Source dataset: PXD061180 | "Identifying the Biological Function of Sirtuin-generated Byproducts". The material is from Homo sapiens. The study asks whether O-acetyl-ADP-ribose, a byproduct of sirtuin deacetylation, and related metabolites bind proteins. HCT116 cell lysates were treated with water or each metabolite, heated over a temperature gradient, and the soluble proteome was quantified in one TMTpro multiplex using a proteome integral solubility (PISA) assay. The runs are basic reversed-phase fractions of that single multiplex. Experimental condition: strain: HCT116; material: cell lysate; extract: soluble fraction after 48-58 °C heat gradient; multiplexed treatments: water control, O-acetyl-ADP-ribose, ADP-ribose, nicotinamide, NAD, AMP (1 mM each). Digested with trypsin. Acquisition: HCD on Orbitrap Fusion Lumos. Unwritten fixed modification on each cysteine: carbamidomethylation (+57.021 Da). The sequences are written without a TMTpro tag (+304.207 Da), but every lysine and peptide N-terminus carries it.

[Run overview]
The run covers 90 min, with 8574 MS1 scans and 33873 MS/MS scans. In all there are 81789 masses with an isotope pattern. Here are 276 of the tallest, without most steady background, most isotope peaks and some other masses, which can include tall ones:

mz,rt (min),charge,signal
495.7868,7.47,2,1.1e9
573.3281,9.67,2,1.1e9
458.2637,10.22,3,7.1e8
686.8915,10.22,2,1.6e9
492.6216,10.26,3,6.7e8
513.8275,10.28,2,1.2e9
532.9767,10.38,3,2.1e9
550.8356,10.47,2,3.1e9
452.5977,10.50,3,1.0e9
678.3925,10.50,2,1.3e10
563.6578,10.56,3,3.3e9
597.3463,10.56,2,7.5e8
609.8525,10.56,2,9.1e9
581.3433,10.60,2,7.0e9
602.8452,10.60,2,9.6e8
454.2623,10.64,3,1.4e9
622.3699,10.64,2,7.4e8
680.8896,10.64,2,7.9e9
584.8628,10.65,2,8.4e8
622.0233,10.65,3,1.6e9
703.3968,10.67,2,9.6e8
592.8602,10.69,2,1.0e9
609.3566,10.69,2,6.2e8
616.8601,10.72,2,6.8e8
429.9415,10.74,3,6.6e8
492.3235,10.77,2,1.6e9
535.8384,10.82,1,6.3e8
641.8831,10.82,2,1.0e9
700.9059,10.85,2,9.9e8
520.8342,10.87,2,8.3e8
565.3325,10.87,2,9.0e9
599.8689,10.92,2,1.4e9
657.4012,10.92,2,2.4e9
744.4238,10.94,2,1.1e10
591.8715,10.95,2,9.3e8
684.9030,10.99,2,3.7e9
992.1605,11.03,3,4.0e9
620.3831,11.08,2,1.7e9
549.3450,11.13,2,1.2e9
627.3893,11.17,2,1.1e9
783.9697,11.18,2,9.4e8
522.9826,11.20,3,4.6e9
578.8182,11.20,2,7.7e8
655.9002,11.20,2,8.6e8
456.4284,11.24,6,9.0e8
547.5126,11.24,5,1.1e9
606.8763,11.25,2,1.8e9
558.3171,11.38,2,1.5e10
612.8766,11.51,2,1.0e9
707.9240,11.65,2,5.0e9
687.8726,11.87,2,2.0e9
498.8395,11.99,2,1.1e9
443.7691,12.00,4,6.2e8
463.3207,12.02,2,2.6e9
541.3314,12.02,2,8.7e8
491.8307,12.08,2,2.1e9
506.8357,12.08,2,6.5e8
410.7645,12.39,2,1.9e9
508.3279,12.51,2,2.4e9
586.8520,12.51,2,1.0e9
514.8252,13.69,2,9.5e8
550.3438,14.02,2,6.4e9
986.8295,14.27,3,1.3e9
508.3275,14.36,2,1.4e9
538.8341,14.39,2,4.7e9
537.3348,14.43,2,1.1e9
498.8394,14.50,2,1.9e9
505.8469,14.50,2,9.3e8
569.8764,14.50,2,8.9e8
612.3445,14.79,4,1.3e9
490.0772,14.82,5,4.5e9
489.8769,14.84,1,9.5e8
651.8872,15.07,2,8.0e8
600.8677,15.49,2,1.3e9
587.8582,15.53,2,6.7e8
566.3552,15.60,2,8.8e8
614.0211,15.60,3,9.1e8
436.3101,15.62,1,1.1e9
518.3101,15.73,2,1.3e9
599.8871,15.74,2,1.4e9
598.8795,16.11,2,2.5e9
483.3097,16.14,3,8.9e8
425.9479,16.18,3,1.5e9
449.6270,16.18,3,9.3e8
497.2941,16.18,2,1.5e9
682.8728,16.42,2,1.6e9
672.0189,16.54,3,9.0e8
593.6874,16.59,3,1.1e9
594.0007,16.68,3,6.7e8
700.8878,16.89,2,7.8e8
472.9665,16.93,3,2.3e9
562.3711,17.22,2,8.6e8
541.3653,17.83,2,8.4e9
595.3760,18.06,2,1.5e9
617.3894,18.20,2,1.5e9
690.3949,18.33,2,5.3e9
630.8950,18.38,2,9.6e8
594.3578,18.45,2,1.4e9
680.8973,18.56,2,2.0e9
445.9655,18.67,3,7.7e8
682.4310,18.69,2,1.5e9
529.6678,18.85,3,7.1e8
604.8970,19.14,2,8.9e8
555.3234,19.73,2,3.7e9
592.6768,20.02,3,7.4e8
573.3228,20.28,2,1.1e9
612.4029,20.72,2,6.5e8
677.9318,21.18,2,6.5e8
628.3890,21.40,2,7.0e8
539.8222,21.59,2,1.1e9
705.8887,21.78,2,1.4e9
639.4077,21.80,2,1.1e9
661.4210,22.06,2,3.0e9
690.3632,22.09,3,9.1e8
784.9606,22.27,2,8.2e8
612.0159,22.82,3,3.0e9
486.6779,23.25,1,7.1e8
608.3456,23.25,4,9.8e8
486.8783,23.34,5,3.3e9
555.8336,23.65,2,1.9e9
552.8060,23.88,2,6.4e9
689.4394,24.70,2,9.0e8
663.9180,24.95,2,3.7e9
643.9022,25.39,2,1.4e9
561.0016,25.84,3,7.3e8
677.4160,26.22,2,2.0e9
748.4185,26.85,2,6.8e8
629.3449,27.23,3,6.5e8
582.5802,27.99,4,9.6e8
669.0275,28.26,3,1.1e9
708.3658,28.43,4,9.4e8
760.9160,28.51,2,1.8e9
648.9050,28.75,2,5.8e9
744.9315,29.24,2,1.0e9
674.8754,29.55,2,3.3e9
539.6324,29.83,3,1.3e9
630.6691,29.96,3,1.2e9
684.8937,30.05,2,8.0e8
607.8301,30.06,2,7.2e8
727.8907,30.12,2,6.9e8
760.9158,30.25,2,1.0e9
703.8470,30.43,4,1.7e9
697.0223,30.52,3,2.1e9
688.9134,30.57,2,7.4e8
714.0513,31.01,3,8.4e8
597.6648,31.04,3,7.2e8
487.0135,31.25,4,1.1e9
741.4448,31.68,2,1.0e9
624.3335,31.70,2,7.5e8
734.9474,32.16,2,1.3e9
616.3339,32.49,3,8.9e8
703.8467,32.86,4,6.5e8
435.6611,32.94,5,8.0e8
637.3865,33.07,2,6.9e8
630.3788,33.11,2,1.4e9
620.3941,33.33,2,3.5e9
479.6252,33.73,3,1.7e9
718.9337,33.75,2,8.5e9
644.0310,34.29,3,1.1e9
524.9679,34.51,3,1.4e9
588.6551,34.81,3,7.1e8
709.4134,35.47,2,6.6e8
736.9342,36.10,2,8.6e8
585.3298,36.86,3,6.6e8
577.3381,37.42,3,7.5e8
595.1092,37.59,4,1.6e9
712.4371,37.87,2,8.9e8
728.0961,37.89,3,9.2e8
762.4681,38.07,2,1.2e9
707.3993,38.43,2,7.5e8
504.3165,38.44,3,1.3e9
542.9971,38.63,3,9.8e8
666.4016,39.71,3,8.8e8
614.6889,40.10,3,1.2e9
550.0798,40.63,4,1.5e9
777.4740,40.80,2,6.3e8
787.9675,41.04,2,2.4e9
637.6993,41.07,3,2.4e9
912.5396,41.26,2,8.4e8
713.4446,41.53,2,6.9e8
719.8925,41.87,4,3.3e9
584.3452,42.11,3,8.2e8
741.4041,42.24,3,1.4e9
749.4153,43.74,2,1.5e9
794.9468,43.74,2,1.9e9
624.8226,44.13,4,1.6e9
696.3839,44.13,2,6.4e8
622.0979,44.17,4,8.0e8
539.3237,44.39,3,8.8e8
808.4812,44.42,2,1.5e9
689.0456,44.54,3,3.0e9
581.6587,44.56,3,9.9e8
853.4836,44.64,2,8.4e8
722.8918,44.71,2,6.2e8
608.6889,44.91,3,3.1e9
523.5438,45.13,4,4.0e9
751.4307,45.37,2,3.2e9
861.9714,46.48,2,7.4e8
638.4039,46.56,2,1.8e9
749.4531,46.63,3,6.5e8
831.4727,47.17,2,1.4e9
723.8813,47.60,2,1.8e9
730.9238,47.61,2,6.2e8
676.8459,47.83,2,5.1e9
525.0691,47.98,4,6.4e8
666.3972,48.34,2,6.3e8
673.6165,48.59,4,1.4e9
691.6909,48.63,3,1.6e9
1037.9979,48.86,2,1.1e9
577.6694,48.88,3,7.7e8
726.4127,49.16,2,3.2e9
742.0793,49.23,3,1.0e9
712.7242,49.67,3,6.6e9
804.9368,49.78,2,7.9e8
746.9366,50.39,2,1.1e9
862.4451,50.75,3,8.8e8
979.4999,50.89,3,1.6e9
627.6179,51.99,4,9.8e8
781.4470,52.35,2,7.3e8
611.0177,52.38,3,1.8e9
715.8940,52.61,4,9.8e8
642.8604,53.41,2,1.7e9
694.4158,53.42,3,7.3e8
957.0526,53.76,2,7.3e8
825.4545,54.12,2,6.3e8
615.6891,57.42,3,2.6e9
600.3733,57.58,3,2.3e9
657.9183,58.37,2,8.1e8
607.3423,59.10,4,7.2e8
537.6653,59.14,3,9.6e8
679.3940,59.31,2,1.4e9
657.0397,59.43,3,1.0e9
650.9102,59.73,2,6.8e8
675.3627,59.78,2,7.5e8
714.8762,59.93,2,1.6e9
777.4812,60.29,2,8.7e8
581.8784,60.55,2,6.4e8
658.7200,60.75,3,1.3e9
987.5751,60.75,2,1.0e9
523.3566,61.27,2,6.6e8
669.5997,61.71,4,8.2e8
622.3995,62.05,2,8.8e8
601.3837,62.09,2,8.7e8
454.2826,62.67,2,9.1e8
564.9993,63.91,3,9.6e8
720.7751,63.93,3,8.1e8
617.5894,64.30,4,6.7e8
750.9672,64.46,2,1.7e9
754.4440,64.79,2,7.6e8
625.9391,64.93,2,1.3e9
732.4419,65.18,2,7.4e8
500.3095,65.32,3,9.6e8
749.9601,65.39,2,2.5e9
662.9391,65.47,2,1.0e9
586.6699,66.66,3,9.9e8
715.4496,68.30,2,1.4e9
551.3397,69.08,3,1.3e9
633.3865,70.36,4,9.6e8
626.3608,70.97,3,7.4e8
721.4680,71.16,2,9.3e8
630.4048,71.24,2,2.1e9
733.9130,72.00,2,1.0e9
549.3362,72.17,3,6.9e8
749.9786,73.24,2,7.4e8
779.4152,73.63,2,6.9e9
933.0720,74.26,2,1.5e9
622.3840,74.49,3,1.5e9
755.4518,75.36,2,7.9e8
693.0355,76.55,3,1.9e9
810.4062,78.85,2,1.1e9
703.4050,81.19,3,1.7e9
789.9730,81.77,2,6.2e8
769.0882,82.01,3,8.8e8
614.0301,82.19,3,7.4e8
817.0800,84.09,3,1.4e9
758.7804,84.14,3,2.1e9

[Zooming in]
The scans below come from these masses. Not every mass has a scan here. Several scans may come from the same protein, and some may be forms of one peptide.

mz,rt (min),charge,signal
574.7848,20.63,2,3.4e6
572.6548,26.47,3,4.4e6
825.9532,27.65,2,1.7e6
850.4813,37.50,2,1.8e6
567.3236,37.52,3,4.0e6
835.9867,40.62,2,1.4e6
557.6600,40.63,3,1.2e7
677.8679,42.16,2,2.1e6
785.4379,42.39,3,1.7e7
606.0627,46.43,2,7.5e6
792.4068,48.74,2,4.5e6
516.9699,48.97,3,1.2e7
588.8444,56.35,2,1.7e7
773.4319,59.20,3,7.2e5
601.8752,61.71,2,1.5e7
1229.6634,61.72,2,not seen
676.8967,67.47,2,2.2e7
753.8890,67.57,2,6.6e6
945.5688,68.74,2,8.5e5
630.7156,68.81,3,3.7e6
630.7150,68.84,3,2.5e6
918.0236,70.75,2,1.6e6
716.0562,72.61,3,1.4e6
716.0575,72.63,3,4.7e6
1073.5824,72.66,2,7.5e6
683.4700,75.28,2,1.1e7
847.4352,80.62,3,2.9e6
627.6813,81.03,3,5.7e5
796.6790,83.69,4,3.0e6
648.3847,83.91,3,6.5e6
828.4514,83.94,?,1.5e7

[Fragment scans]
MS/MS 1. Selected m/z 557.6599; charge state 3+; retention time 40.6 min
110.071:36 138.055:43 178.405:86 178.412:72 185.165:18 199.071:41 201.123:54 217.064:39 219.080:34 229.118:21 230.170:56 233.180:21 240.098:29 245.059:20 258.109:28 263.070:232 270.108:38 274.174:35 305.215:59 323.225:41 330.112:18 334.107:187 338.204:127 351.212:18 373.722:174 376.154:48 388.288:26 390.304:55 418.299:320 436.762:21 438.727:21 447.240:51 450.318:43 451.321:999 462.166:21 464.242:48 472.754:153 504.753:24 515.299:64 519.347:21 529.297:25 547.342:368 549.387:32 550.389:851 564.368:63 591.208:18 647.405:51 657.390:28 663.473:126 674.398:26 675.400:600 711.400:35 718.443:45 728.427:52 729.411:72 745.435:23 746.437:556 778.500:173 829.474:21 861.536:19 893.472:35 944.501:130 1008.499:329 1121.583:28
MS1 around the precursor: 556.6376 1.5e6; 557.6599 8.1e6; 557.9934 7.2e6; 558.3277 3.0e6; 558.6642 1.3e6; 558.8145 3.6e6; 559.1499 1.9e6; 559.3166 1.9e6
Fragment assignments: y1 451.321; y2 550.389; b3 675.400; b4 746.437; b2 547.342; b6 1008.499; b1 418.299; M(ox)D internal 263.070; AM(ox)D internal 334.107; y4 778.500; b6-CH4SO 944.501; y3 663.473; b4-NH3 729.411; cleaved tag 305.215; a1 390.304; DL-CO internal 201.123; b4-H2O 728.427; a3 647.405; M(ox)DL internal 376.154; a4 718.443; b5 893.472; AM(ox) internal 219.080; EQ-H2O internal 240.098; b7 1121.583; b3-H2O 657.390; EQ internal 258.109; DL internal 229.118; a2 519.347; QAM(ox)D internal 462.166; b5-CH4SO 829.474; y5-CH4SO 861.536
Likeliest peptide: IEQAM(ox)DLVK (prob. 99%)
Protein: TSC22 domain family protein 4 (TSC22D4, Q9Y3Q8) (or a close relative)

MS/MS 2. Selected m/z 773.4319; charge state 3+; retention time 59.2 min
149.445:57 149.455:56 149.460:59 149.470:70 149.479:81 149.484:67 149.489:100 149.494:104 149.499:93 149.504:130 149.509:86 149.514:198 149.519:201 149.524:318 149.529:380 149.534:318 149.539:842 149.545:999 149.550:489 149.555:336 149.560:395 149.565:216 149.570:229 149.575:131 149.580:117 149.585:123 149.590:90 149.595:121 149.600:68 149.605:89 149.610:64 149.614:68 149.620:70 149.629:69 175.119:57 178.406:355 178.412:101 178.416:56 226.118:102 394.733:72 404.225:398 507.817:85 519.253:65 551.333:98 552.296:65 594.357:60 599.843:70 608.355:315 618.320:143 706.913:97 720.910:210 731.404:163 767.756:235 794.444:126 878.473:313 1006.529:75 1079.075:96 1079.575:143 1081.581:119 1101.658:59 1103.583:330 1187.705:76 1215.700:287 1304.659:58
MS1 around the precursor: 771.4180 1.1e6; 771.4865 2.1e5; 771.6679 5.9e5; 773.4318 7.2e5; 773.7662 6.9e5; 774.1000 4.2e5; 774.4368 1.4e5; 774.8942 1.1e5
Fragment assignments: y4 404.225; y10 1103.583; b8(2+) 608.355; y8 878.473; b8 1215.700; parent-NH3(3+) 767.756; b10(2+) 720.910; y7 731.404; y6 618.320; b11(2+) 794.444; b7(2+) 551.333; b6(2+) 507.817; a8 1187.705; y9 1006.529; b4(2+) 394.733; b8-NH3(2+) 599.843; y5 519.253; y10(2+) 552.296; b7 1101.658; y12 1304.659; y1 175.119
Likeliest peptide: RPTELLSNPQFIVDGATR (prob. 99%)
Protein: Calpain-1 catalytic subunit (CAPN1, P07384)

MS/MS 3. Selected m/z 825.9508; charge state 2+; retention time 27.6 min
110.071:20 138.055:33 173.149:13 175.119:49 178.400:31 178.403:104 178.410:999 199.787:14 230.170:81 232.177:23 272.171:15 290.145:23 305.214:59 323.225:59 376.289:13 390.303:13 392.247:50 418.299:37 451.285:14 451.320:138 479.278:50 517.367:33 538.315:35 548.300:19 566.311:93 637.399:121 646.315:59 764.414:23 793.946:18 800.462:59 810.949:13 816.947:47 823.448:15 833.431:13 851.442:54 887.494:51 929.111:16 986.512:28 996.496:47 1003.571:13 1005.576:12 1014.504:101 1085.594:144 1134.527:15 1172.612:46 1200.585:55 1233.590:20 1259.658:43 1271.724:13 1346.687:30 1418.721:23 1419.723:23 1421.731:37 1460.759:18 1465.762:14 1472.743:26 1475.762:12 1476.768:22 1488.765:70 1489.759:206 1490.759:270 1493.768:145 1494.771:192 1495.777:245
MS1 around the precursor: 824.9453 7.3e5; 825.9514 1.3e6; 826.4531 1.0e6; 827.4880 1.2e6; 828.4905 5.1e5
Fragment assignments: y6 1085.594; y1 451.320; y2 637.399; b7 1014.504; b3 566.311; cleaved tag 305.214; y3 800.462; b8 1200.585; b6 851.442; y4 887.494; b2 479.278; b1 392.247; b7-H2O 996.496; parent-H2O(2+) 816.947; y8 1259.658; a3 538.315; a7 986.512; b5 764.414; b3-H2O 548.300; a6 823.448; a2 451.285; b6-H2O 833.431
Likeliest peptide: SSSPTSYWK (prob. 99%)
Protein: Unconventional myosin-XVIIIa (MYO18A, Q92614)

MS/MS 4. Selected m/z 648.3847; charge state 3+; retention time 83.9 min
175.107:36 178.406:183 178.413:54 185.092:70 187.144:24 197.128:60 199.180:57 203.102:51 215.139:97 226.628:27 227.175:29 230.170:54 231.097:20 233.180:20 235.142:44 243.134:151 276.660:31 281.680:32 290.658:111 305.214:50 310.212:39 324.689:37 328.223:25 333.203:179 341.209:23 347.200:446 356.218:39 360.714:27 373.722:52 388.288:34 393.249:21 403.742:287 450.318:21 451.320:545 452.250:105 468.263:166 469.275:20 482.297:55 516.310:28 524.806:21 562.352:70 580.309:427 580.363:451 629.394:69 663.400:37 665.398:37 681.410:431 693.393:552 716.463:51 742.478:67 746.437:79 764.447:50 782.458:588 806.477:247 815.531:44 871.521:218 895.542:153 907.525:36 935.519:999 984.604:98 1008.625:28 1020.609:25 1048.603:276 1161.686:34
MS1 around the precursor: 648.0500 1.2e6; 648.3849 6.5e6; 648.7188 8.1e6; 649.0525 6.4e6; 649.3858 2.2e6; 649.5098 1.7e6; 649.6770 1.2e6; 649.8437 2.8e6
Fragment assignments: b5 935.519; y4 782.458; b3 693.393; y1 451.320; y2 580.363; y3 681.410; b2 580.309; b6 1048.603; b4 806.477; b5-CH4SO 871.521; y5 895.542; LE internal 243.134; b1 452.250; b6-CH4SO 984.604; IT internal 215.139; TT-H2O internal 185.092; y2-H2O 562.352; b3-CH4SO 629.394; b4-CH4SO 742.478; IT-H2O internal 197.128; LL-CO internal 199.180; TT internal 203.102; y4-H2O 764.447; cleaved tag 305.214; LLE internal 356.218; IIT-H2O internal 310.212; a3 665.398; y3-H2O 663.400; TT-CO internal 175.107; a5 907.525; b7 1161.686; y2-H2O(2+) 281.680; LL internal 227.175; b2-CH4SO 516.310; y6 1008.625; a6 1020.609; IIT internal 328.223; IT-CO internal 187.144; y3(2+) 341.209; TE internal 231.097
Likeliest peptide: M(ox)QLLEIITTEK (prob. 99%)
Protein: Trifunctional enzyme subunit alpha, mitochondrial (HADHA, P40939)

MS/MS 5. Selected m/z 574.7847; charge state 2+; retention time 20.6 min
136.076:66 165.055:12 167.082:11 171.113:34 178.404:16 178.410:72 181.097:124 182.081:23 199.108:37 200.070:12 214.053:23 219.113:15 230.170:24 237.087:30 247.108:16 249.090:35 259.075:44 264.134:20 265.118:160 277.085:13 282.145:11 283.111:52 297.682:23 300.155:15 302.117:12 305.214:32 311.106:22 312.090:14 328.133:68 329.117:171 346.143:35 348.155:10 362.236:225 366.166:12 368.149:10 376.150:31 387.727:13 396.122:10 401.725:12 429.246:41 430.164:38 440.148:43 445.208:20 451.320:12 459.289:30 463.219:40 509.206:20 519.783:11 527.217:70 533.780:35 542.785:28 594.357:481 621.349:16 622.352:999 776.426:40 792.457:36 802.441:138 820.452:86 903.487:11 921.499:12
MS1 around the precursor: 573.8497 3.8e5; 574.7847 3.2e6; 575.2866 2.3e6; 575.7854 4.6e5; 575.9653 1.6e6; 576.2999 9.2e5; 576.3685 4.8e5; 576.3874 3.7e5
Fragment assignments: b3 622.352; a3 594.357; b1 362.236; y2 329.117; y2-CH4SO 265.118; b5-H2O 802.441; PT-H2O internal 181.097; b5 820.452; y4 527.217; PTM(ox)-H2O internal 328.133; immonium Y 136.076; y4-CH4SO 463.219; y3 430.164; PT internal 199.108; a5 792.457; TM(ox) internal 249.090; PTM(ox) internal 346.143; PT-CO internal 171.113; cleaved tag 305.214; b2 459.289; parent-CH4SO(2+) 542.785; y1 182.081; y2-H2O 311.106; y4-H2O 509.206; y3-CH4SO 366.166; b6-CH4SO 903.487
Likeliest peptide: GPYPTM(ox)Y (prob. 99%)
Protein: Methylmalonyl-CoA mutase, mitochondrial (MMUT, P22033)

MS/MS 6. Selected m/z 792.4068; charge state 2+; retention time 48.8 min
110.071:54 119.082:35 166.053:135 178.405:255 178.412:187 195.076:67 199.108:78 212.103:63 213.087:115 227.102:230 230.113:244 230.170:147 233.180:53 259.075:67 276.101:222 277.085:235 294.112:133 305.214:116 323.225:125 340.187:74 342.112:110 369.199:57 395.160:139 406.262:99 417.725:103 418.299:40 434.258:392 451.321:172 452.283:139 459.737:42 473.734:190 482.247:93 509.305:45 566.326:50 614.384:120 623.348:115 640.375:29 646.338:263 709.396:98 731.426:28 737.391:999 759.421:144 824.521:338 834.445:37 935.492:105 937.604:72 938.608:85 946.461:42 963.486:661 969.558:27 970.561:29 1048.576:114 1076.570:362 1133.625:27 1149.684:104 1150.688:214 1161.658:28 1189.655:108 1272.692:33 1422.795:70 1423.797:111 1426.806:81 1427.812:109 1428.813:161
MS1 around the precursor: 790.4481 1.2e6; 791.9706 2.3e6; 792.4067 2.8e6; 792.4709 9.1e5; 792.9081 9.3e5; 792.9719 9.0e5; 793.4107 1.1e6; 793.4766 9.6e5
Fragment assignments: b5 737.391; b7 963.486; b8 1076.570; y2-CH4SO 230.113; y2-NH3 277.085; y2-H2O 276.101; y3 395.160; b1 452.283; y1 166.053; y2 294.112; cleaved tag 305.214; b4 623.348; a8 1048.576; b9 1189.655; a7 935.492; a5 709.396; PEL internal 340.187; b3 566.326; b2 509.305; b7-NH3 946.461; b6 834.445; b10-H2O 1272.692; a9 1161.658
Likeliest peptide: FGGGNPELLTQM(ox) (prob. 99%)
Protein: Trifunctional enzyme subunit alpha, mitochondrial (HADHA, P40939)

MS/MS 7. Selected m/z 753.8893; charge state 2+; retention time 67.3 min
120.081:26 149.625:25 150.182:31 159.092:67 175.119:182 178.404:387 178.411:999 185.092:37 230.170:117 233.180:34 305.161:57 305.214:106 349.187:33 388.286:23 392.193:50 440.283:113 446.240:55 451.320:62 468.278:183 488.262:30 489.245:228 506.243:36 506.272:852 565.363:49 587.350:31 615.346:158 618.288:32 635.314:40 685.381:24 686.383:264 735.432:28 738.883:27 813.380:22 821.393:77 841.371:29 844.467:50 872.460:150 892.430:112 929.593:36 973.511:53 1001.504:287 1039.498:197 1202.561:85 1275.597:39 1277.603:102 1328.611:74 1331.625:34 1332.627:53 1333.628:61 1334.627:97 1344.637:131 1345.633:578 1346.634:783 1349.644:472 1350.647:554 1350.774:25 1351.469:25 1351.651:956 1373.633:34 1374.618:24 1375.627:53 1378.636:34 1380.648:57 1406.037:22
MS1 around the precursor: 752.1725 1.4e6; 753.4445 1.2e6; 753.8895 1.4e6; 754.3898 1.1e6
Fragment assignments: y4 506.272; b5 1001.504; b3 686.383; y4-NH3 489.245; y8 1039.498; b1 468.278; y1 175.119; b2 615.346; b4 872.460; a1 440.283; y7 892.430; cleaved tag 305.214; y6 821.393; immonium W 159.092; y2-NH3 305.161; a5 973.511; a4 844.467; y3-NH3 392.193; y5 635.314; y5-NH3 618.288; a2 587.350; y4-H2O 488.262; immonium F 120.081
Likeliest peptide: YFAWEPSFR (prob. 99%)
Protein: ATP-binding cassette sub-family C member 2 (ABCC2, Q92887)

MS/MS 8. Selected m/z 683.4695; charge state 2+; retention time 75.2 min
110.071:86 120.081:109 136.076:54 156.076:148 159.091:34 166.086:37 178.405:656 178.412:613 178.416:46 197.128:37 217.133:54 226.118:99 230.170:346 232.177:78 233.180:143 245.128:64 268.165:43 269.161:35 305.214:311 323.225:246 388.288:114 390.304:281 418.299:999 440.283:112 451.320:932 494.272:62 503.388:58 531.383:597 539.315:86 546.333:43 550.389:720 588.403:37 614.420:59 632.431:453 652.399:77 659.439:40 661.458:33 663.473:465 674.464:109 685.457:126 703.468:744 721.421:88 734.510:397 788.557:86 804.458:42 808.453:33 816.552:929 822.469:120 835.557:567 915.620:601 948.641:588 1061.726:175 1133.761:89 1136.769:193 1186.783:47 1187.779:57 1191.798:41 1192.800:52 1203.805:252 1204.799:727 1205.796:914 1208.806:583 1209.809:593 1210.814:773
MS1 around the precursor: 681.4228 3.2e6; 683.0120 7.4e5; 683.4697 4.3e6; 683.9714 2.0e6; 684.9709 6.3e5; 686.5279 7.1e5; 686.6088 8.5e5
Fragment assignments: b1 418.299; y1 451.320; b5 816.552; b4 703.468; y2 550.389; b6 915.620; b2 531.383; y6 948.641; y5 835.557; y3 663.473; b3 632.431; y4 734.510; cleaved tag 305.214; a1 390.304; b4-H2O 685.457; parent-H2O(2+) 674.464; a5 788.557; b3-H2O 614.420; a2 503.388
Likeliest peptide: LLTAIVK (prob. 99%)
Protein: AP-2 complex subunit beta (AP2B1, P63010) (or a close relative)

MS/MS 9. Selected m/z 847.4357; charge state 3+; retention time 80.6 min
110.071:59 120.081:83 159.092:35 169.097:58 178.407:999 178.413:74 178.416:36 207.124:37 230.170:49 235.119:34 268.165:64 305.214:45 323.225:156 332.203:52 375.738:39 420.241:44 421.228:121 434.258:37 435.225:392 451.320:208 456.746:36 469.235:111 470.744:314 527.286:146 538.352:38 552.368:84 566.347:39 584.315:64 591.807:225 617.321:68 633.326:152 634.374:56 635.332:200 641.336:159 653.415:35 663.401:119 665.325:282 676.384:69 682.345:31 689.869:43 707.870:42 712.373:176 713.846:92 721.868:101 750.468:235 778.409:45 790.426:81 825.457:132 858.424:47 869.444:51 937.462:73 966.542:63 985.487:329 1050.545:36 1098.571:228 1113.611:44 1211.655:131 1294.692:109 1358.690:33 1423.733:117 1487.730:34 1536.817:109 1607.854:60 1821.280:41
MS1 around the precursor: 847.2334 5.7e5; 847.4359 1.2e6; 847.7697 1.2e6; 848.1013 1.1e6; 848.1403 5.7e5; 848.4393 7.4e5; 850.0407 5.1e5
Fragment assignments: b6(2+) 435.225; y10 985.487; b7(2+) 470.744; b10(2+) 665.325; y11 1098.571; b9(2+) 591.807; b4 635.332; y8 712.373; y7 641.336; b8(2+) 527.286; y9 825.457; y12 1211.655; y14-CH4SO 1423.733; y13-CH4SO 1294.692; y15-CH4SO 1536.817; b11(2+) 721.868; b4-H2O 617.321; y6 584.315; y16-CH4SO 1607.854; immonium H 110.071; PA internal 169.097; b6 869.444; b13(2+) 858.424; b12(2+) 778.409; cleaved tag 305.214; b1 420.241; PH-CO internal 207.124; PH internal 235.119; y14 1487.730; y13 1358.690
Likeliest peptide: DAGSPHALEM(ox)LLCLAGPASGPR (prob. 99%)
Protein: Probable inactive tRNA-specific adenosine deaminase-like protein 3 (ADAT3, Q96EY9)

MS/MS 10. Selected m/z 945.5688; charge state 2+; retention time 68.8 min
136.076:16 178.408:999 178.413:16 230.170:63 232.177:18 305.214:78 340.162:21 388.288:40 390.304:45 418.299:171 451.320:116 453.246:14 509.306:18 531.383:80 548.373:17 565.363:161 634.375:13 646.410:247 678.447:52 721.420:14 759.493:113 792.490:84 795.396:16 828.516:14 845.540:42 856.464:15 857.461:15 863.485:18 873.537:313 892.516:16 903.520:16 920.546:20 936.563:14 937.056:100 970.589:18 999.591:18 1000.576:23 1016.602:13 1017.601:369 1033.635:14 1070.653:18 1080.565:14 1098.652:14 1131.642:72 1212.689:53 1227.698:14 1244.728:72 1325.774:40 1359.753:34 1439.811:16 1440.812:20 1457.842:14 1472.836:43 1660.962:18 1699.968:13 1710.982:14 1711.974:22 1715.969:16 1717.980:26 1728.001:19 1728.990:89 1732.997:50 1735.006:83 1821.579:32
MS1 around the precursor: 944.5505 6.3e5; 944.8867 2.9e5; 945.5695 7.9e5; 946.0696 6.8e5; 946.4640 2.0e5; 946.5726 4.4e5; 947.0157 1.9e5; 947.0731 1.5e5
Fragment assignments: y6 1017.601; b5 873.537; b3 646.410; b1 418.299; y2 565.363; y1 451.320; b4 759.493; parent-NH3(2+) 937.056; y4 792.490; b2 531.383; cleaved tag 305.214; y7 1131.642; y8 1244.728; b8 1212.689; y3 678.447; a1 390.304; y10 1472.836; a5 845.540; b9 1325.774; y9 1359.753; y6-NH3 1000.576; NPQ internal 340.162; y5 920.546; b10 13C 1440.812; y6(2+) 509.306; a7 1070.653; b6 970.589; b10 1439.811; y5-NH3 903.520; parent-H2O(2+) 936.563; LNPQ internal 453.246; b7 1098.652; y8-NH3 1227.698
Likeliest peptide: LLDLNPQNINK (prob. 99%)
Protein: AP-2 complex subunit beta (AP2B1, P63010)

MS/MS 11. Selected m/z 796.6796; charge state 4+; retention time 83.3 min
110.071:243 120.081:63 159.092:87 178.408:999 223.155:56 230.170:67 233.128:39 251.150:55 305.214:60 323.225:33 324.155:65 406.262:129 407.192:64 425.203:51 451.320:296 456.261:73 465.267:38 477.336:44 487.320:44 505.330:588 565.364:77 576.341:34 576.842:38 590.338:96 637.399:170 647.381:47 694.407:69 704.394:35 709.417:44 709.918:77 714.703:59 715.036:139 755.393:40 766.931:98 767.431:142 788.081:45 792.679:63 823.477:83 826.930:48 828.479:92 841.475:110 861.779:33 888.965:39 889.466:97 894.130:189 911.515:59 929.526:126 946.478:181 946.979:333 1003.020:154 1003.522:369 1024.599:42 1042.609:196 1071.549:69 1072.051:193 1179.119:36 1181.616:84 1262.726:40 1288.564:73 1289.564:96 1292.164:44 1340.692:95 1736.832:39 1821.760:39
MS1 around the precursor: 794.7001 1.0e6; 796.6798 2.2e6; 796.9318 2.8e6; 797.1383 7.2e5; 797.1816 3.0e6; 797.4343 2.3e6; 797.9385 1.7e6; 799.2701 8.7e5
Fragment assignments: b2 505.330; y12(2+) 13C 946.979; y1 451.320; immonium H 110.071; b7 1042.609; y12(2+) 946.478; y2 637.399; y13(2+) 1003.020; y9(2+) 13C 767.431; y14(3+) 13C 715.036; b1 406.262; b6 929.526; y9(2+) 766.931; b8(2+) 590.338; b5 828.479; immonium W 159.092; y3 823.477; y14(2+) 1071.549; PPE internal 324.155; cleaved tag 305.214; b6-H2O 911.515; y14(3+) 714.703; LH-CO internal 223.155; LH internal 251.150; PPET internal 425.203; b2-H2O 487.320; a2 477.336; y8(2+) 709.417; b7-H2O 1024.599; y11(2+) 888.965; b10(2+) 704.394
Likeliest peptide: TVPPETLHIDEDDRPELVWWK (prob. 99%)
Protein: Importin-8 (IPO8, O15397)

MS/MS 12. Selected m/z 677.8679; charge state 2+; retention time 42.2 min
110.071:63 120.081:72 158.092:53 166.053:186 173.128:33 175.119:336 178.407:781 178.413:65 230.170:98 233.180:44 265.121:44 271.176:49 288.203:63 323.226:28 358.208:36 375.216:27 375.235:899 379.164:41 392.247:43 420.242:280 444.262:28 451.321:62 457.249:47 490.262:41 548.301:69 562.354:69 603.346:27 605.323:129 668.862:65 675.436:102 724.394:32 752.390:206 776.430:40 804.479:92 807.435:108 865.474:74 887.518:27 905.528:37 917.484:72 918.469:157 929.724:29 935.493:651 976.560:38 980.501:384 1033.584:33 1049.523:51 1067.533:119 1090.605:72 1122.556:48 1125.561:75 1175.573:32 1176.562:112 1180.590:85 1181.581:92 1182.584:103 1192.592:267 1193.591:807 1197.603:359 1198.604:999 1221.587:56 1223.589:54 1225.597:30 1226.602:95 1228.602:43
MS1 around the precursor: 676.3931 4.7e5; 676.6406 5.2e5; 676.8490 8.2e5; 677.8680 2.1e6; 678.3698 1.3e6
Fragment assignments: y3 375.235; y8 935.493; b6 980.501; y1 175.119; b1 420.242; b4 752.390; y8-NH3 918.469; b3 605.323; b7 1067.533; y7 807.435; b5 865.474; immonium F 120.081; y8-H2O 917.484; b2 548.301; parent-H2O(2+) 668.862; y2 288.203; y1-NH3 158.092; b7-H2O 1049.523; y2-NH3 271.176; a1 392.247; y4 490.262; y3-NH3 358.208; a4 724.394; y5 603.346
Likeliest peptide: DQGFLDSLR (prob. 99%)
Protein: AP-2 complex subunit beta (AP2B1, P63010)

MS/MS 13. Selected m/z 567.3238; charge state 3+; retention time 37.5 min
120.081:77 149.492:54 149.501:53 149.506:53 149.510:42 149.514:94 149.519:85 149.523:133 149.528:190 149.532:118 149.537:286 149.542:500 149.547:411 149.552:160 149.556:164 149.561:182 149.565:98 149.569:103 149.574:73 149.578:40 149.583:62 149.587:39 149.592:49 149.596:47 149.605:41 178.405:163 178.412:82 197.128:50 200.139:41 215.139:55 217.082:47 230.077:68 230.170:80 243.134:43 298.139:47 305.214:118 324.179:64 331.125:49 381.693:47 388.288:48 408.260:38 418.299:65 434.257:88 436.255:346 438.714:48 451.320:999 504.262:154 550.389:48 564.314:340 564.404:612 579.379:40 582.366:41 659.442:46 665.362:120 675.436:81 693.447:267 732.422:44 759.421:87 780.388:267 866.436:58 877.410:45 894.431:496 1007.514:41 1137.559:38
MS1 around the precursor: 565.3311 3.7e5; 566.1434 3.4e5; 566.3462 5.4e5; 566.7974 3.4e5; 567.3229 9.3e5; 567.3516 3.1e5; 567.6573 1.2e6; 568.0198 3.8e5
Fragment assignments: y1 451.320; y2 564.404; b5 894.431; b1 436.255; b2 564.314; b4 780.388; y3 693.447; b3 665.362; cleaved tag 305.214; y3-H2O 675.436; DN internal 230.077; a5 866.436; LE-CO internal 215.139; TDN internal 331.125; TD internal 217.082; b5-NH3 877.410; LE internal 243.134; b6 1007.514; a1 408.260
Likeliest peptide: MQTDNLELK (prob. 99%)
Protein: AP-2 complex subunit beta (AP2B1, P63010) (or a close relative)

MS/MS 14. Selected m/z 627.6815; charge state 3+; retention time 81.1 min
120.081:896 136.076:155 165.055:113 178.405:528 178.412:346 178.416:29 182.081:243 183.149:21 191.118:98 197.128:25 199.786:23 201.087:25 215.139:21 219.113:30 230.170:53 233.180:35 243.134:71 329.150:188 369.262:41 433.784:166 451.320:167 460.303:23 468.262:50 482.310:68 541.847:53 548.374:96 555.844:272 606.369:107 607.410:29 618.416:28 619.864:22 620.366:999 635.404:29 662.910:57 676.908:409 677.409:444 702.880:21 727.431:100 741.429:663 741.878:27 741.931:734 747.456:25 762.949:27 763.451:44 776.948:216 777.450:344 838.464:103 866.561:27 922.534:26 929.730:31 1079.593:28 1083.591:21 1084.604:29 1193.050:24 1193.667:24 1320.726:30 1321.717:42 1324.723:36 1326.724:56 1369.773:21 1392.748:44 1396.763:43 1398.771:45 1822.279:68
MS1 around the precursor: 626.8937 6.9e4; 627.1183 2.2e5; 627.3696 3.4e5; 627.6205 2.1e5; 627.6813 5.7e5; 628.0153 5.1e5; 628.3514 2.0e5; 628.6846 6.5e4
Fragment assignments: b5(2+) 620.366; immonium F 120.081; b7(2+) 13C 741.931; b7(2+) 741.429; b6(2+) 13C 677.409; b6(2+) 676.908; b8(2+) 13C 777.450; b4(2+) 555.844; y1 182.081; b8(2+) 776.948; y2 329.150; b2(2+) 433.784; immonium Y 136.076; AF-CO internal 191.118; EL internal 243.134; b3(2+) 482.310; b1(2+) 369.262; AF internal 219.113; b2 866.561; EA internal 201.087; EL-CO internal 215.139
Likeliest peptide: KEPFELEAFY (prob. 99%)
Protein: Heat shock 70 kDa protein 4L (HSPA4L, O95757)

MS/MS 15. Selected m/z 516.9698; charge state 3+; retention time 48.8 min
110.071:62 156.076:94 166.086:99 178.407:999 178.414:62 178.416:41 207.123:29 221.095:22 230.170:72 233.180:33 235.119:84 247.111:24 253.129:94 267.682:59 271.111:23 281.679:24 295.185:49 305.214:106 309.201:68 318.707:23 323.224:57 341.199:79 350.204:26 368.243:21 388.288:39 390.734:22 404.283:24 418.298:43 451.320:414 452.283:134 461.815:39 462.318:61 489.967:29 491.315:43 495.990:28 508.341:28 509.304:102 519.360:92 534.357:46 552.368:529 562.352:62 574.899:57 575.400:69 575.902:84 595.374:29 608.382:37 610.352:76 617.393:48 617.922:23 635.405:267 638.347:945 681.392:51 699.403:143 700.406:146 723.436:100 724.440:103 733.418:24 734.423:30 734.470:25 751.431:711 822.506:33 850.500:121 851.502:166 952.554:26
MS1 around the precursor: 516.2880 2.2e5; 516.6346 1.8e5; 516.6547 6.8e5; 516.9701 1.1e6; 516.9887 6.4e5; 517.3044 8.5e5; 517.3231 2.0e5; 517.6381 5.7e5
Fragment assignments: b3 638.347; b4 751.431; y2 552.368; y1 451.320; y3-CH4SO 635.405; y3 699.403; b1 452.283; b5 850.500; cleaved tag 305.214; b2 509.304; a4 723.436; y3-H2O(2+) 341.199; a3 610.352; y2-H2O(2+) 267.682; y3-H2O 681.392; y2-H2O 534.357; a5 822.506; y3(2+) 350.204; y4-CH4SO 734.470; VM(ox) internal 247.111; b4-H2O 733.418; y4-H2O(2+) 390.734
Likeliest peptide: FGELVM(ox)TK (prob. 99%)
Protein: Trifunctional enzyme subunit alpha, mitochondrial (HADHA, P40939)

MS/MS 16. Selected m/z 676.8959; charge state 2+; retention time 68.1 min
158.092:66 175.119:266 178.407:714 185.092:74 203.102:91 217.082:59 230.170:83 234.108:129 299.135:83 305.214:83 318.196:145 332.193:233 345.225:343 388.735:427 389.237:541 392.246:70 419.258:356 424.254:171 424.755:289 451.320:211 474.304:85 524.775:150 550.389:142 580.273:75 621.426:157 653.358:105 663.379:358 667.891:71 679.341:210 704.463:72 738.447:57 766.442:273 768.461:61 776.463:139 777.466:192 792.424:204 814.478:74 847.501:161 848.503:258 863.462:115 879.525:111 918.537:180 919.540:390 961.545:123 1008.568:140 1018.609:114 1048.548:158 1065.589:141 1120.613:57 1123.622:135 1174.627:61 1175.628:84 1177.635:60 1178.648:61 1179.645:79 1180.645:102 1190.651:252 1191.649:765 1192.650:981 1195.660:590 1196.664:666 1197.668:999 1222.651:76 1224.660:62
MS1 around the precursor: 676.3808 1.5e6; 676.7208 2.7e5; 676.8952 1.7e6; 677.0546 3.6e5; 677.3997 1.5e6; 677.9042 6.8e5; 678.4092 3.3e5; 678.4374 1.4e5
Fragment assignments: y3 345.225; b5 766.442; y1 175.119; b8 1065.589; b7 1008.568; y9 961.545; b6 879.525; b4 653.358; cleaved tag 305.214; y8 814.478; parent-H2O(2+) 667.891; b1 392.246; y1-NH3 158.092; a5 738.447
Likeliest peptide: SFGGLLEGIR (prob. 90%)
Protein: TSC22 domain family protein 4 (TSC22D4, Q9Y3Q8)

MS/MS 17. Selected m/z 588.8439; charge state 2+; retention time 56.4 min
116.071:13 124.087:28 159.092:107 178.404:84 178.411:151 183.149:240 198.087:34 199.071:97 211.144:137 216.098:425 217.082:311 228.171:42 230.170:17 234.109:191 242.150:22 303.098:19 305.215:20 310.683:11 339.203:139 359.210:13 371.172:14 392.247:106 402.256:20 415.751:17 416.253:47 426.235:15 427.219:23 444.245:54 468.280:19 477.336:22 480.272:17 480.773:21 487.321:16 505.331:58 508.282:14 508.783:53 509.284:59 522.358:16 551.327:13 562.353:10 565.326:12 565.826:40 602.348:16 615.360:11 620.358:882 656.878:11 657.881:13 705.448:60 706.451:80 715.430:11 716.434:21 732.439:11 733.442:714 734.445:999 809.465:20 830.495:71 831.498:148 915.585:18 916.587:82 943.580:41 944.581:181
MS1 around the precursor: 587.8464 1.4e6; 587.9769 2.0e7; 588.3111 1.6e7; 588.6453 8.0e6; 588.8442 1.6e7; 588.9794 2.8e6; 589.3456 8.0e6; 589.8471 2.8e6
Fragment assignments: b3 620.358; b4 733.442; y2-H2O 216.098; y2-NH3 217.082; LP-CO internal 183.149; y2 234.109; PIQ internal 339.203; LP internal 211.144; b1 392.247; b5 830.495; a4 705.448; b2 505.331; y4 444.245; b6 943.580; y4-NH3 427.219; IQ internal 242.150; a2 477.336; cleaved tag 305.215; a6 915.585; b2-H2O 487.321; b3-H2O 602.348; y4-H2O 426.235; b4-H2O 715.430
Likeliest peptide: SIDLPIQS (prob. 99%)
Protein: Heat shock 70 kDa protein 4L (HSPA4L, O95757)

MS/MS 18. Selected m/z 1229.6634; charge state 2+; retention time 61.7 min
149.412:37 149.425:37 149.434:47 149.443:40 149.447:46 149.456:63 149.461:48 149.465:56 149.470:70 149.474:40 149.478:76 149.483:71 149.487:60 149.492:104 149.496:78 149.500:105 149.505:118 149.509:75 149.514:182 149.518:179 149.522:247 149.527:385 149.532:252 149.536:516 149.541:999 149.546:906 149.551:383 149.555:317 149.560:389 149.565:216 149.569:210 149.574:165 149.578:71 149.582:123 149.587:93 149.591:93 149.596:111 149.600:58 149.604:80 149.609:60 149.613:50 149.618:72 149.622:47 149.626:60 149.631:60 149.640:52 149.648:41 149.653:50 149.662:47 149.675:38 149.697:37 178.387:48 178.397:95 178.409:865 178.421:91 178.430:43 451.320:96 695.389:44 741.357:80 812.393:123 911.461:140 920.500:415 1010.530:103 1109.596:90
Fragment assignments: y5 920.500; b5 911.461; b4 812.393; b6 1010.530; y1 451.320; b7 1109.596; b3 741.357; y3 695.389
Likeliest peptide: CFEAVVVTNTIPQEDK (prob. 65%) / other (prob. 35%)
Protein: Ribose-phosphate pyrophosphokinase 1 (PRPS1, P60891), if the peptide is right

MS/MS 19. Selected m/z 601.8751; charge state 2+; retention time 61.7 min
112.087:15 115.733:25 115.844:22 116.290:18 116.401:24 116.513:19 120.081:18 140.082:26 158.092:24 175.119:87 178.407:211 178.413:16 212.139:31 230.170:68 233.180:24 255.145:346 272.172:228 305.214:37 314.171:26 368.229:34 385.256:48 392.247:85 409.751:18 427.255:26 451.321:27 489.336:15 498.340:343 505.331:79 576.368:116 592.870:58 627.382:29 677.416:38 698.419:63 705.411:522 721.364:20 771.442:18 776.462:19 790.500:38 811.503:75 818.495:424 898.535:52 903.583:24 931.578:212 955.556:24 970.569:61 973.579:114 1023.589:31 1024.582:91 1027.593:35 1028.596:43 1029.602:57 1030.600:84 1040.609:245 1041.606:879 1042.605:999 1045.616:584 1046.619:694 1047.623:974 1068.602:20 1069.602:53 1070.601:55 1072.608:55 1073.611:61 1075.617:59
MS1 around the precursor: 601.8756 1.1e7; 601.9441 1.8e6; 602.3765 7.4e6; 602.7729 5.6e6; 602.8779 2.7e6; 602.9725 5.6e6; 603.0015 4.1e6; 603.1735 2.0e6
Fragment assignments: b4 705.411; b5 818.495; y2-NH3 255.145; y4 498.340; y2 272.172; b6 931.578; b3 576.368; y1 175.119; b1 392.247; b2 505.331; y7 811.503; y6 698.419; parent-H2O(2+) 592.870; y3 385.256; a5 790.500; a4 677.416; cleaved tag 305.214; y3-NH3 368.229; y5 627.382; LAEL internal 427.255; LAE internal 314.171; a6 903.583; y1-NH3 158.092; immonium R-NH3 112.087
Likeliest peptide: SLAELLPR (prob. 99%)
Protein: Probable inactive tRNA-specific adenosine deaminase-like protein 3 (ADAT3, Q96EY9)

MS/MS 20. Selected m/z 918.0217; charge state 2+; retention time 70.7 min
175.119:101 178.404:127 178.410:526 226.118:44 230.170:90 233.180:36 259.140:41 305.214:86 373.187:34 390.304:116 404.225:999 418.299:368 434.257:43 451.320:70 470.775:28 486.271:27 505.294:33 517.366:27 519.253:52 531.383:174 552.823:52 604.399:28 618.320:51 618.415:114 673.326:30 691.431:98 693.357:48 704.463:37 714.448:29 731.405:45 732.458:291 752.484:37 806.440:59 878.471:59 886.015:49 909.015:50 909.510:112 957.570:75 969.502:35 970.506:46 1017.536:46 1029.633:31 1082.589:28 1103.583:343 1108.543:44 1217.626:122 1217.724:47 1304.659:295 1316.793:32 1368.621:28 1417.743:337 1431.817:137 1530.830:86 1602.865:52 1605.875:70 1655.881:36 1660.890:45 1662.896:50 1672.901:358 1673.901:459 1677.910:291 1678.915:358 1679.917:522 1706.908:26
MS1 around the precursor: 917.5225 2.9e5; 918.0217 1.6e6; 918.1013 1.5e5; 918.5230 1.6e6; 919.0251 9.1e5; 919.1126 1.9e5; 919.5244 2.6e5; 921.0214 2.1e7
Against scan 2, the neutral mass is about 483.25 Da lighter. Shared peaks include scan 2's y1, y4, y5, y6, y7, y8, y10 and y12. Shifted by that mass: that scan's b7 to 618.415 (b3 here), b8 to 732.458 (b4 here).
Fragment assignments: y4 404.225; b1 418.299; y10 1103.583; y13 1417.743; y12 1304.659; b4 732.458; b2 531.383; b10 1431.817; y11 1217.626; a1 390.304; b3 618.415; parent-NH3(2+) 909.510; y1 175.119; cleaved tag 305.214; b6 957.570; y8 878.471; y5 519.253; y6 618.320; parent-H2O(2+) 909.015; b8 1217.724; y7 731.405; PQ internal 226.118; y2-NH3 259.140; a4 704.463; PQF internal 373.187; b9 1316.793; b4-H2O 714.448; PQFI internal 486.271
Likeliest peptide: LLSNPQFIVDGATR (prob. 99%)
Protein: Calpain-1 catalytic subunit (CAPN1, P07384)

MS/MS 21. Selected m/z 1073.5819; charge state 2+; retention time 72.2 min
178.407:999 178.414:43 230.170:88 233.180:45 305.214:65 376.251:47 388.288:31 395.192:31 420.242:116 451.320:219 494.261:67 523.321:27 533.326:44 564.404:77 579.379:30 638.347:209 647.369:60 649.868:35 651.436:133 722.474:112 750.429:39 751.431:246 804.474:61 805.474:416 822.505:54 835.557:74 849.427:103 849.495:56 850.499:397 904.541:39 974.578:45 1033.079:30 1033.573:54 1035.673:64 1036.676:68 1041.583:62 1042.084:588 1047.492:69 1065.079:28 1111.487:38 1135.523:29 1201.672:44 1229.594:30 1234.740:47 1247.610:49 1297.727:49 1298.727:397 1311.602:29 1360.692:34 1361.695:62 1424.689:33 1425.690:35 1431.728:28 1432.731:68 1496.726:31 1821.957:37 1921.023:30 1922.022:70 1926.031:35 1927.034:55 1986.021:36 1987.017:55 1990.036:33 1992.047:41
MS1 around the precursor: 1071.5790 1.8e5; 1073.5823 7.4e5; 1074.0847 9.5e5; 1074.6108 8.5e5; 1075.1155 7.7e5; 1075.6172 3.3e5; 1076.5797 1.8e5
Fragment assignments: y1 451.320; y3 651.436; b1 420.242; y4 722.474; b5 849.427; y2 564.404; y5 835.557; b7-CH4SO 1047.492; y7 13C 1036.676; cleaved tag 305.214; y7 1035.673; parent-CH4SO(2+) 1041.583; b3 647.369; b9-CH4SO 1247.610; y9 1297.727; b2 533.326; b7 1111.487; b10 13C 1425.690; b10-CH4SO 1360.692; b10 1424.689; b9 1311.602; b11-CH4SO 1431.728
Likeliest peptide: DLNSDM(ox)DSILASLK (prob. 99%)
Protein: Trifunctional enzyme subunit alpha, mitochondrial (HADHA, P40939)

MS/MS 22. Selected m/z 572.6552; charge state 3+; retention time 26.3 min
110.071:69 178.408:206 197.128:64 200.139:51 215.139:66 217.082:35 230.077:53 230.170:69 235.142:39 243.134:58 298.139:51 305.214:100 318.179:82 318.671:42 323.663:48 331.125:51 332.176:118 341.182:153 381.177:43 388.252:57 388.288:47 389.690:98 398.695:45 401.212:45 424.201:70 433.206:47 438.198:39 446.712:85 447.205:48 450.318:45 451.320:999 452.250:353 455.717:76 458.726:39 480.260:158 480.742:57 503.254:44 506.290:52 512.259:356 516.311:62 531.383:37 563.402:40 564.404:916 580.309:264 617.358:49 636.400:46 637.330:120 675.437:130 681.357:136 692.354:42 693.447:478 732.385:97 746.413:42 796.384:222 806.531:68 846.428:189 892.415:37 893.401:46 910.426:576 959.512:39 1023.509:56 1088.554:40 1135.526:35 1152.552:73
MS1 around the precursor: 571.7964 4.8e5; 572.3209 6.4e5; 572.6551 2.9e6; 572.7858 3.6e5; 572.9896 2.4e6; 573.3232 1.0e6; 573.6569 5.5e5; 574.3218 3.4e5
Against scan 13, the neutral mass is about 15.99 Da heavier. Recurring here: scan 13's y1, y2 and y3. Shifted by that mass: that scan's b1 to 452.250, b2 to 580.309, b3 to 681.357, b4 to 796.384, b5 to 910.426.
Fragment assignments: y1 451.320; y2 564.404; b5 910.426; y3 693.447; b1 452.250; b2 580.309; b4 796.384; b5-CH4SO 846.428; b3 681.357; y3-H2O 675.437; cleaved tag 305.214; b4-CH4SO 732.385; b7 1152.552; y4 806.531; LE-CO internal 215.139; b2-CH4SO 516.311; LE internal 243.134; b6 1023.509; DN internal 230.077; TDN internal 331.125; b3-CH4SO 617.358; b5-NH3 893.401; b7-CH4SO 1088.554; b6-CH4SO 959.512; b5-H2O 892.415; TD internal 217.082; b7-NH3 1135.526
Likeliest peptide: M(ox)QTDNLELK (prob. 99%)
Protein: AP-2 complex subunit beta (AP2B1, P63010) (or a close relative)

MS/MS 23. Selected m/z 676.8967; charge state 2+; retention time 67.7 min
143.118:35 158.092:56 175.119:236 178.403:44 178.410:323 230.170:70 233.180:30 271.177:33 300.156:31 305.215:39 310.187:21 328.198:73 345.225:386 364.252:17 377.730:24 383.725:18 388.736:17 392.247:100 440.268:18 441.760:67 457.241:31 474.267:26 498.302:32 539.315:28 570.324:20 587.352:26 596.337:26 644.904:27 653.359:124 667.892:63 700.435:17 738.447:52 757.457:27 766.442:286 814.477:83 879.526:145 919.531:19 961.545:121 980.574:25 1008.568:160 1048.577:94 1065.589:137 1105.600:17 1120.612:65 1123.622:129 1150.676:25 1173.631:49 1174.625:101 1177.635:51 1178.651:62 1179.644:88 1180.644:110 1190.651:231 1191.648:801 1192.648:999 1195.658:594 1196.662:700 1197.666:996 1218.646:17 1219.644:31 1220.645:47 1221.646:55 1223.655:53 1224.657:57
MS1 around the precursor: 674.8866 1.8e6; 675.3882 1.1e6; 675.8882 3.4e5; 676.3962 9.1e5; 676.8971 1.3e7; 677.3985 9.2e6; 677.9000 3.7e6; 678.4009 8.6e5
Same precursor as scan 16 and at about the same time. Recurring here: that scan's b5, b6, b7, b8, y1, y3, y8 and y9.
Fragment assignments: y3 345.225; b5 766.442; y1 175.119; b7 1008.568; b6 879.526; b8 1065.589; b4 653.359; y9 961.545; b1 392.247; y8 814.477; y3-NH3 328.198; parent-H2O(2+) 667.892; y1-NH3 158.092; a5 738.447; cleaved tag 305.215; y2-NH3 271.177; LEG internal 300.156; y4-NH3 457.241; b2 539.315; y7 757.457; y4 474.267; b3 596.337; y5 587.352; a7 980.574; y5-NH3 570.324; y6 700.435; a1 364.252
Likeliest peptide: SFGGLLEGIR (prob. 99%)
Protein: TSC22 domain family protein 4 (TSC22D4, Q9Y3Q8)

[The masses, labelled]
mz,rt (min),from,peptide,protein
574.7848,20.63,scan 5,GPYPTM(ox)Y,MMUT
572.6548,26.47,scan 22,M(ox)QTDNLELK,AP2B1 (or a close relative)
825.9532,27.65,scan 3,SSSPTSYWK,MYO18A
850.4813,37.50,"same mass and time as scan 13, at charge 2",MQTDNLELK,AP2B1 (or a close relative)
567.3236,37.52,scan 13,MQTDNLELK,AP2B1 (or a close relative)
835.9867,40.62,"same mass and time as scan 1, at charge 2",IEQAM(ox)DLVK,TSC22D4 (or a close relative)
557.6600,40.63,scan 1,IEQAM(ox)DLVK,TSC22D4 (or a close relative)
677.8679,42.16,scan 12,DQGFLDSLR,AP2B1
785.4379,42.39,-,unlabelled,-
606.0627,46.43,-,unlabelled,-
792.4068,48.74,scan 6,FGGGNPELLTQM(ox),HADHA
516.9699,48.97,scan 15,FGELVM(ox)TK,HADHA
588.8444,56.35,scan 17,SIDLPIQS,HSPA4L
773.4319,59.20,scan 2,RPTELLSNPQFIVDGATR,CAPN1
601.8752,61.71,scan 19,SLAELLPR,ADAT3
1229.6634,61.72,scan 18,CFEAVVVTNTIPQEDK (uncertain),"PRPS1, if the peptide is right"
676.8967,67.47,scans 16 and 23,SFGGLLEGIR,TSC22D4
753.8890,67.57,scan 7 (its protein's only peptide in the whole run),YFAWEPSFR,ABCC2 (rests on one peptide)
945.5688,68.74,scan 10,LLDLNPQNINK,AP2B1
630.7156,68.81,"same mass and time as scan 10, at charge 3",LLDLNPQNINK,AP2B1
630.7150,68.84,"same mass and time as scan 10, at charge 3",LLDLNPQNINK,AP2B1
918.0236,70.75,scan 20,LLSNPQFIVDGATR,CAPN1
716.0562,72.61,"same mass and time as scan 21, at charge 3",DLNSDM(ox)DSILASLK,HADHA
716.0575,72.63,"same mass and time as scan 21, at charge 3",DLNSDM(ox)DSILASLK,HADHA
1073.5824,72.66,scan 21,DLNSDM(ox)DSILASLK,HADHA
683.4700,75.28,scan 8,LLTAIVK,AP2B1 (or a close relative)
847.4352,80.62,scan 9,DAGSPHALEM(ox)LLCLAGPASGPR,ADAT3
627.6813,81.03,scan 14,KEPFELEAFY,HSPA4L
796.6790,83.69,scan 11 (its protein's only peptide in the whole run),TVPPETLHIDEDDRPELVWWK,IPO8 (rests on one peptide)
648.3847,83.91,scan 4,M(ox)QLLEIITTEK,HADHA
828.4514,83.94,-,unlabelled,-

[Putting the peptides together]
- Scans 1, 16 and 23: 2 peptides of TSC22 domain family protein 4 (TSC22D4, Q9Y3Q8). These scans cover residues 104-113 and 322-330 of its 395 residues. 1 of the peptides could also come from a close relative.
- Scans 2 and 20: 2 peptides of Calpain-1 catalytic subunit (CAPN1, P07384). These scans cover residues 87-104 of its 714 residues.
- Scans 4, 6, 15 and 21: 4 peptides of Trifunctional enzyme subunit alpha, mitochondrial (HADHA, P40939). These scans cover residues 327-334, 506-516, 611-622 and 647-660 of its 763 residues.
- Scans 8, 10, 12, 13 and 22: 4 peptides of AP-2 complex subunit beta (AP2B1, P63010). These scans cover residues 58-66, 158-166, 196-206 and 484-490 of its 937 residues. 2 of the peptides could also come from a close relative.
- Scans 9 and 19: 2 peptides of Probable inactive tRNA-specific adenosine deaminase-like protein 3 (ADAT3, Q96EY9). These scans cover residues 83-112 of its 351 residues.
- Scans 14 and 17: 2 peptides of Heat shock 70 kDa protein 4L (HSPA4L, O95757). These scans cover residues 437-446 and 579-586 of its 839 residues.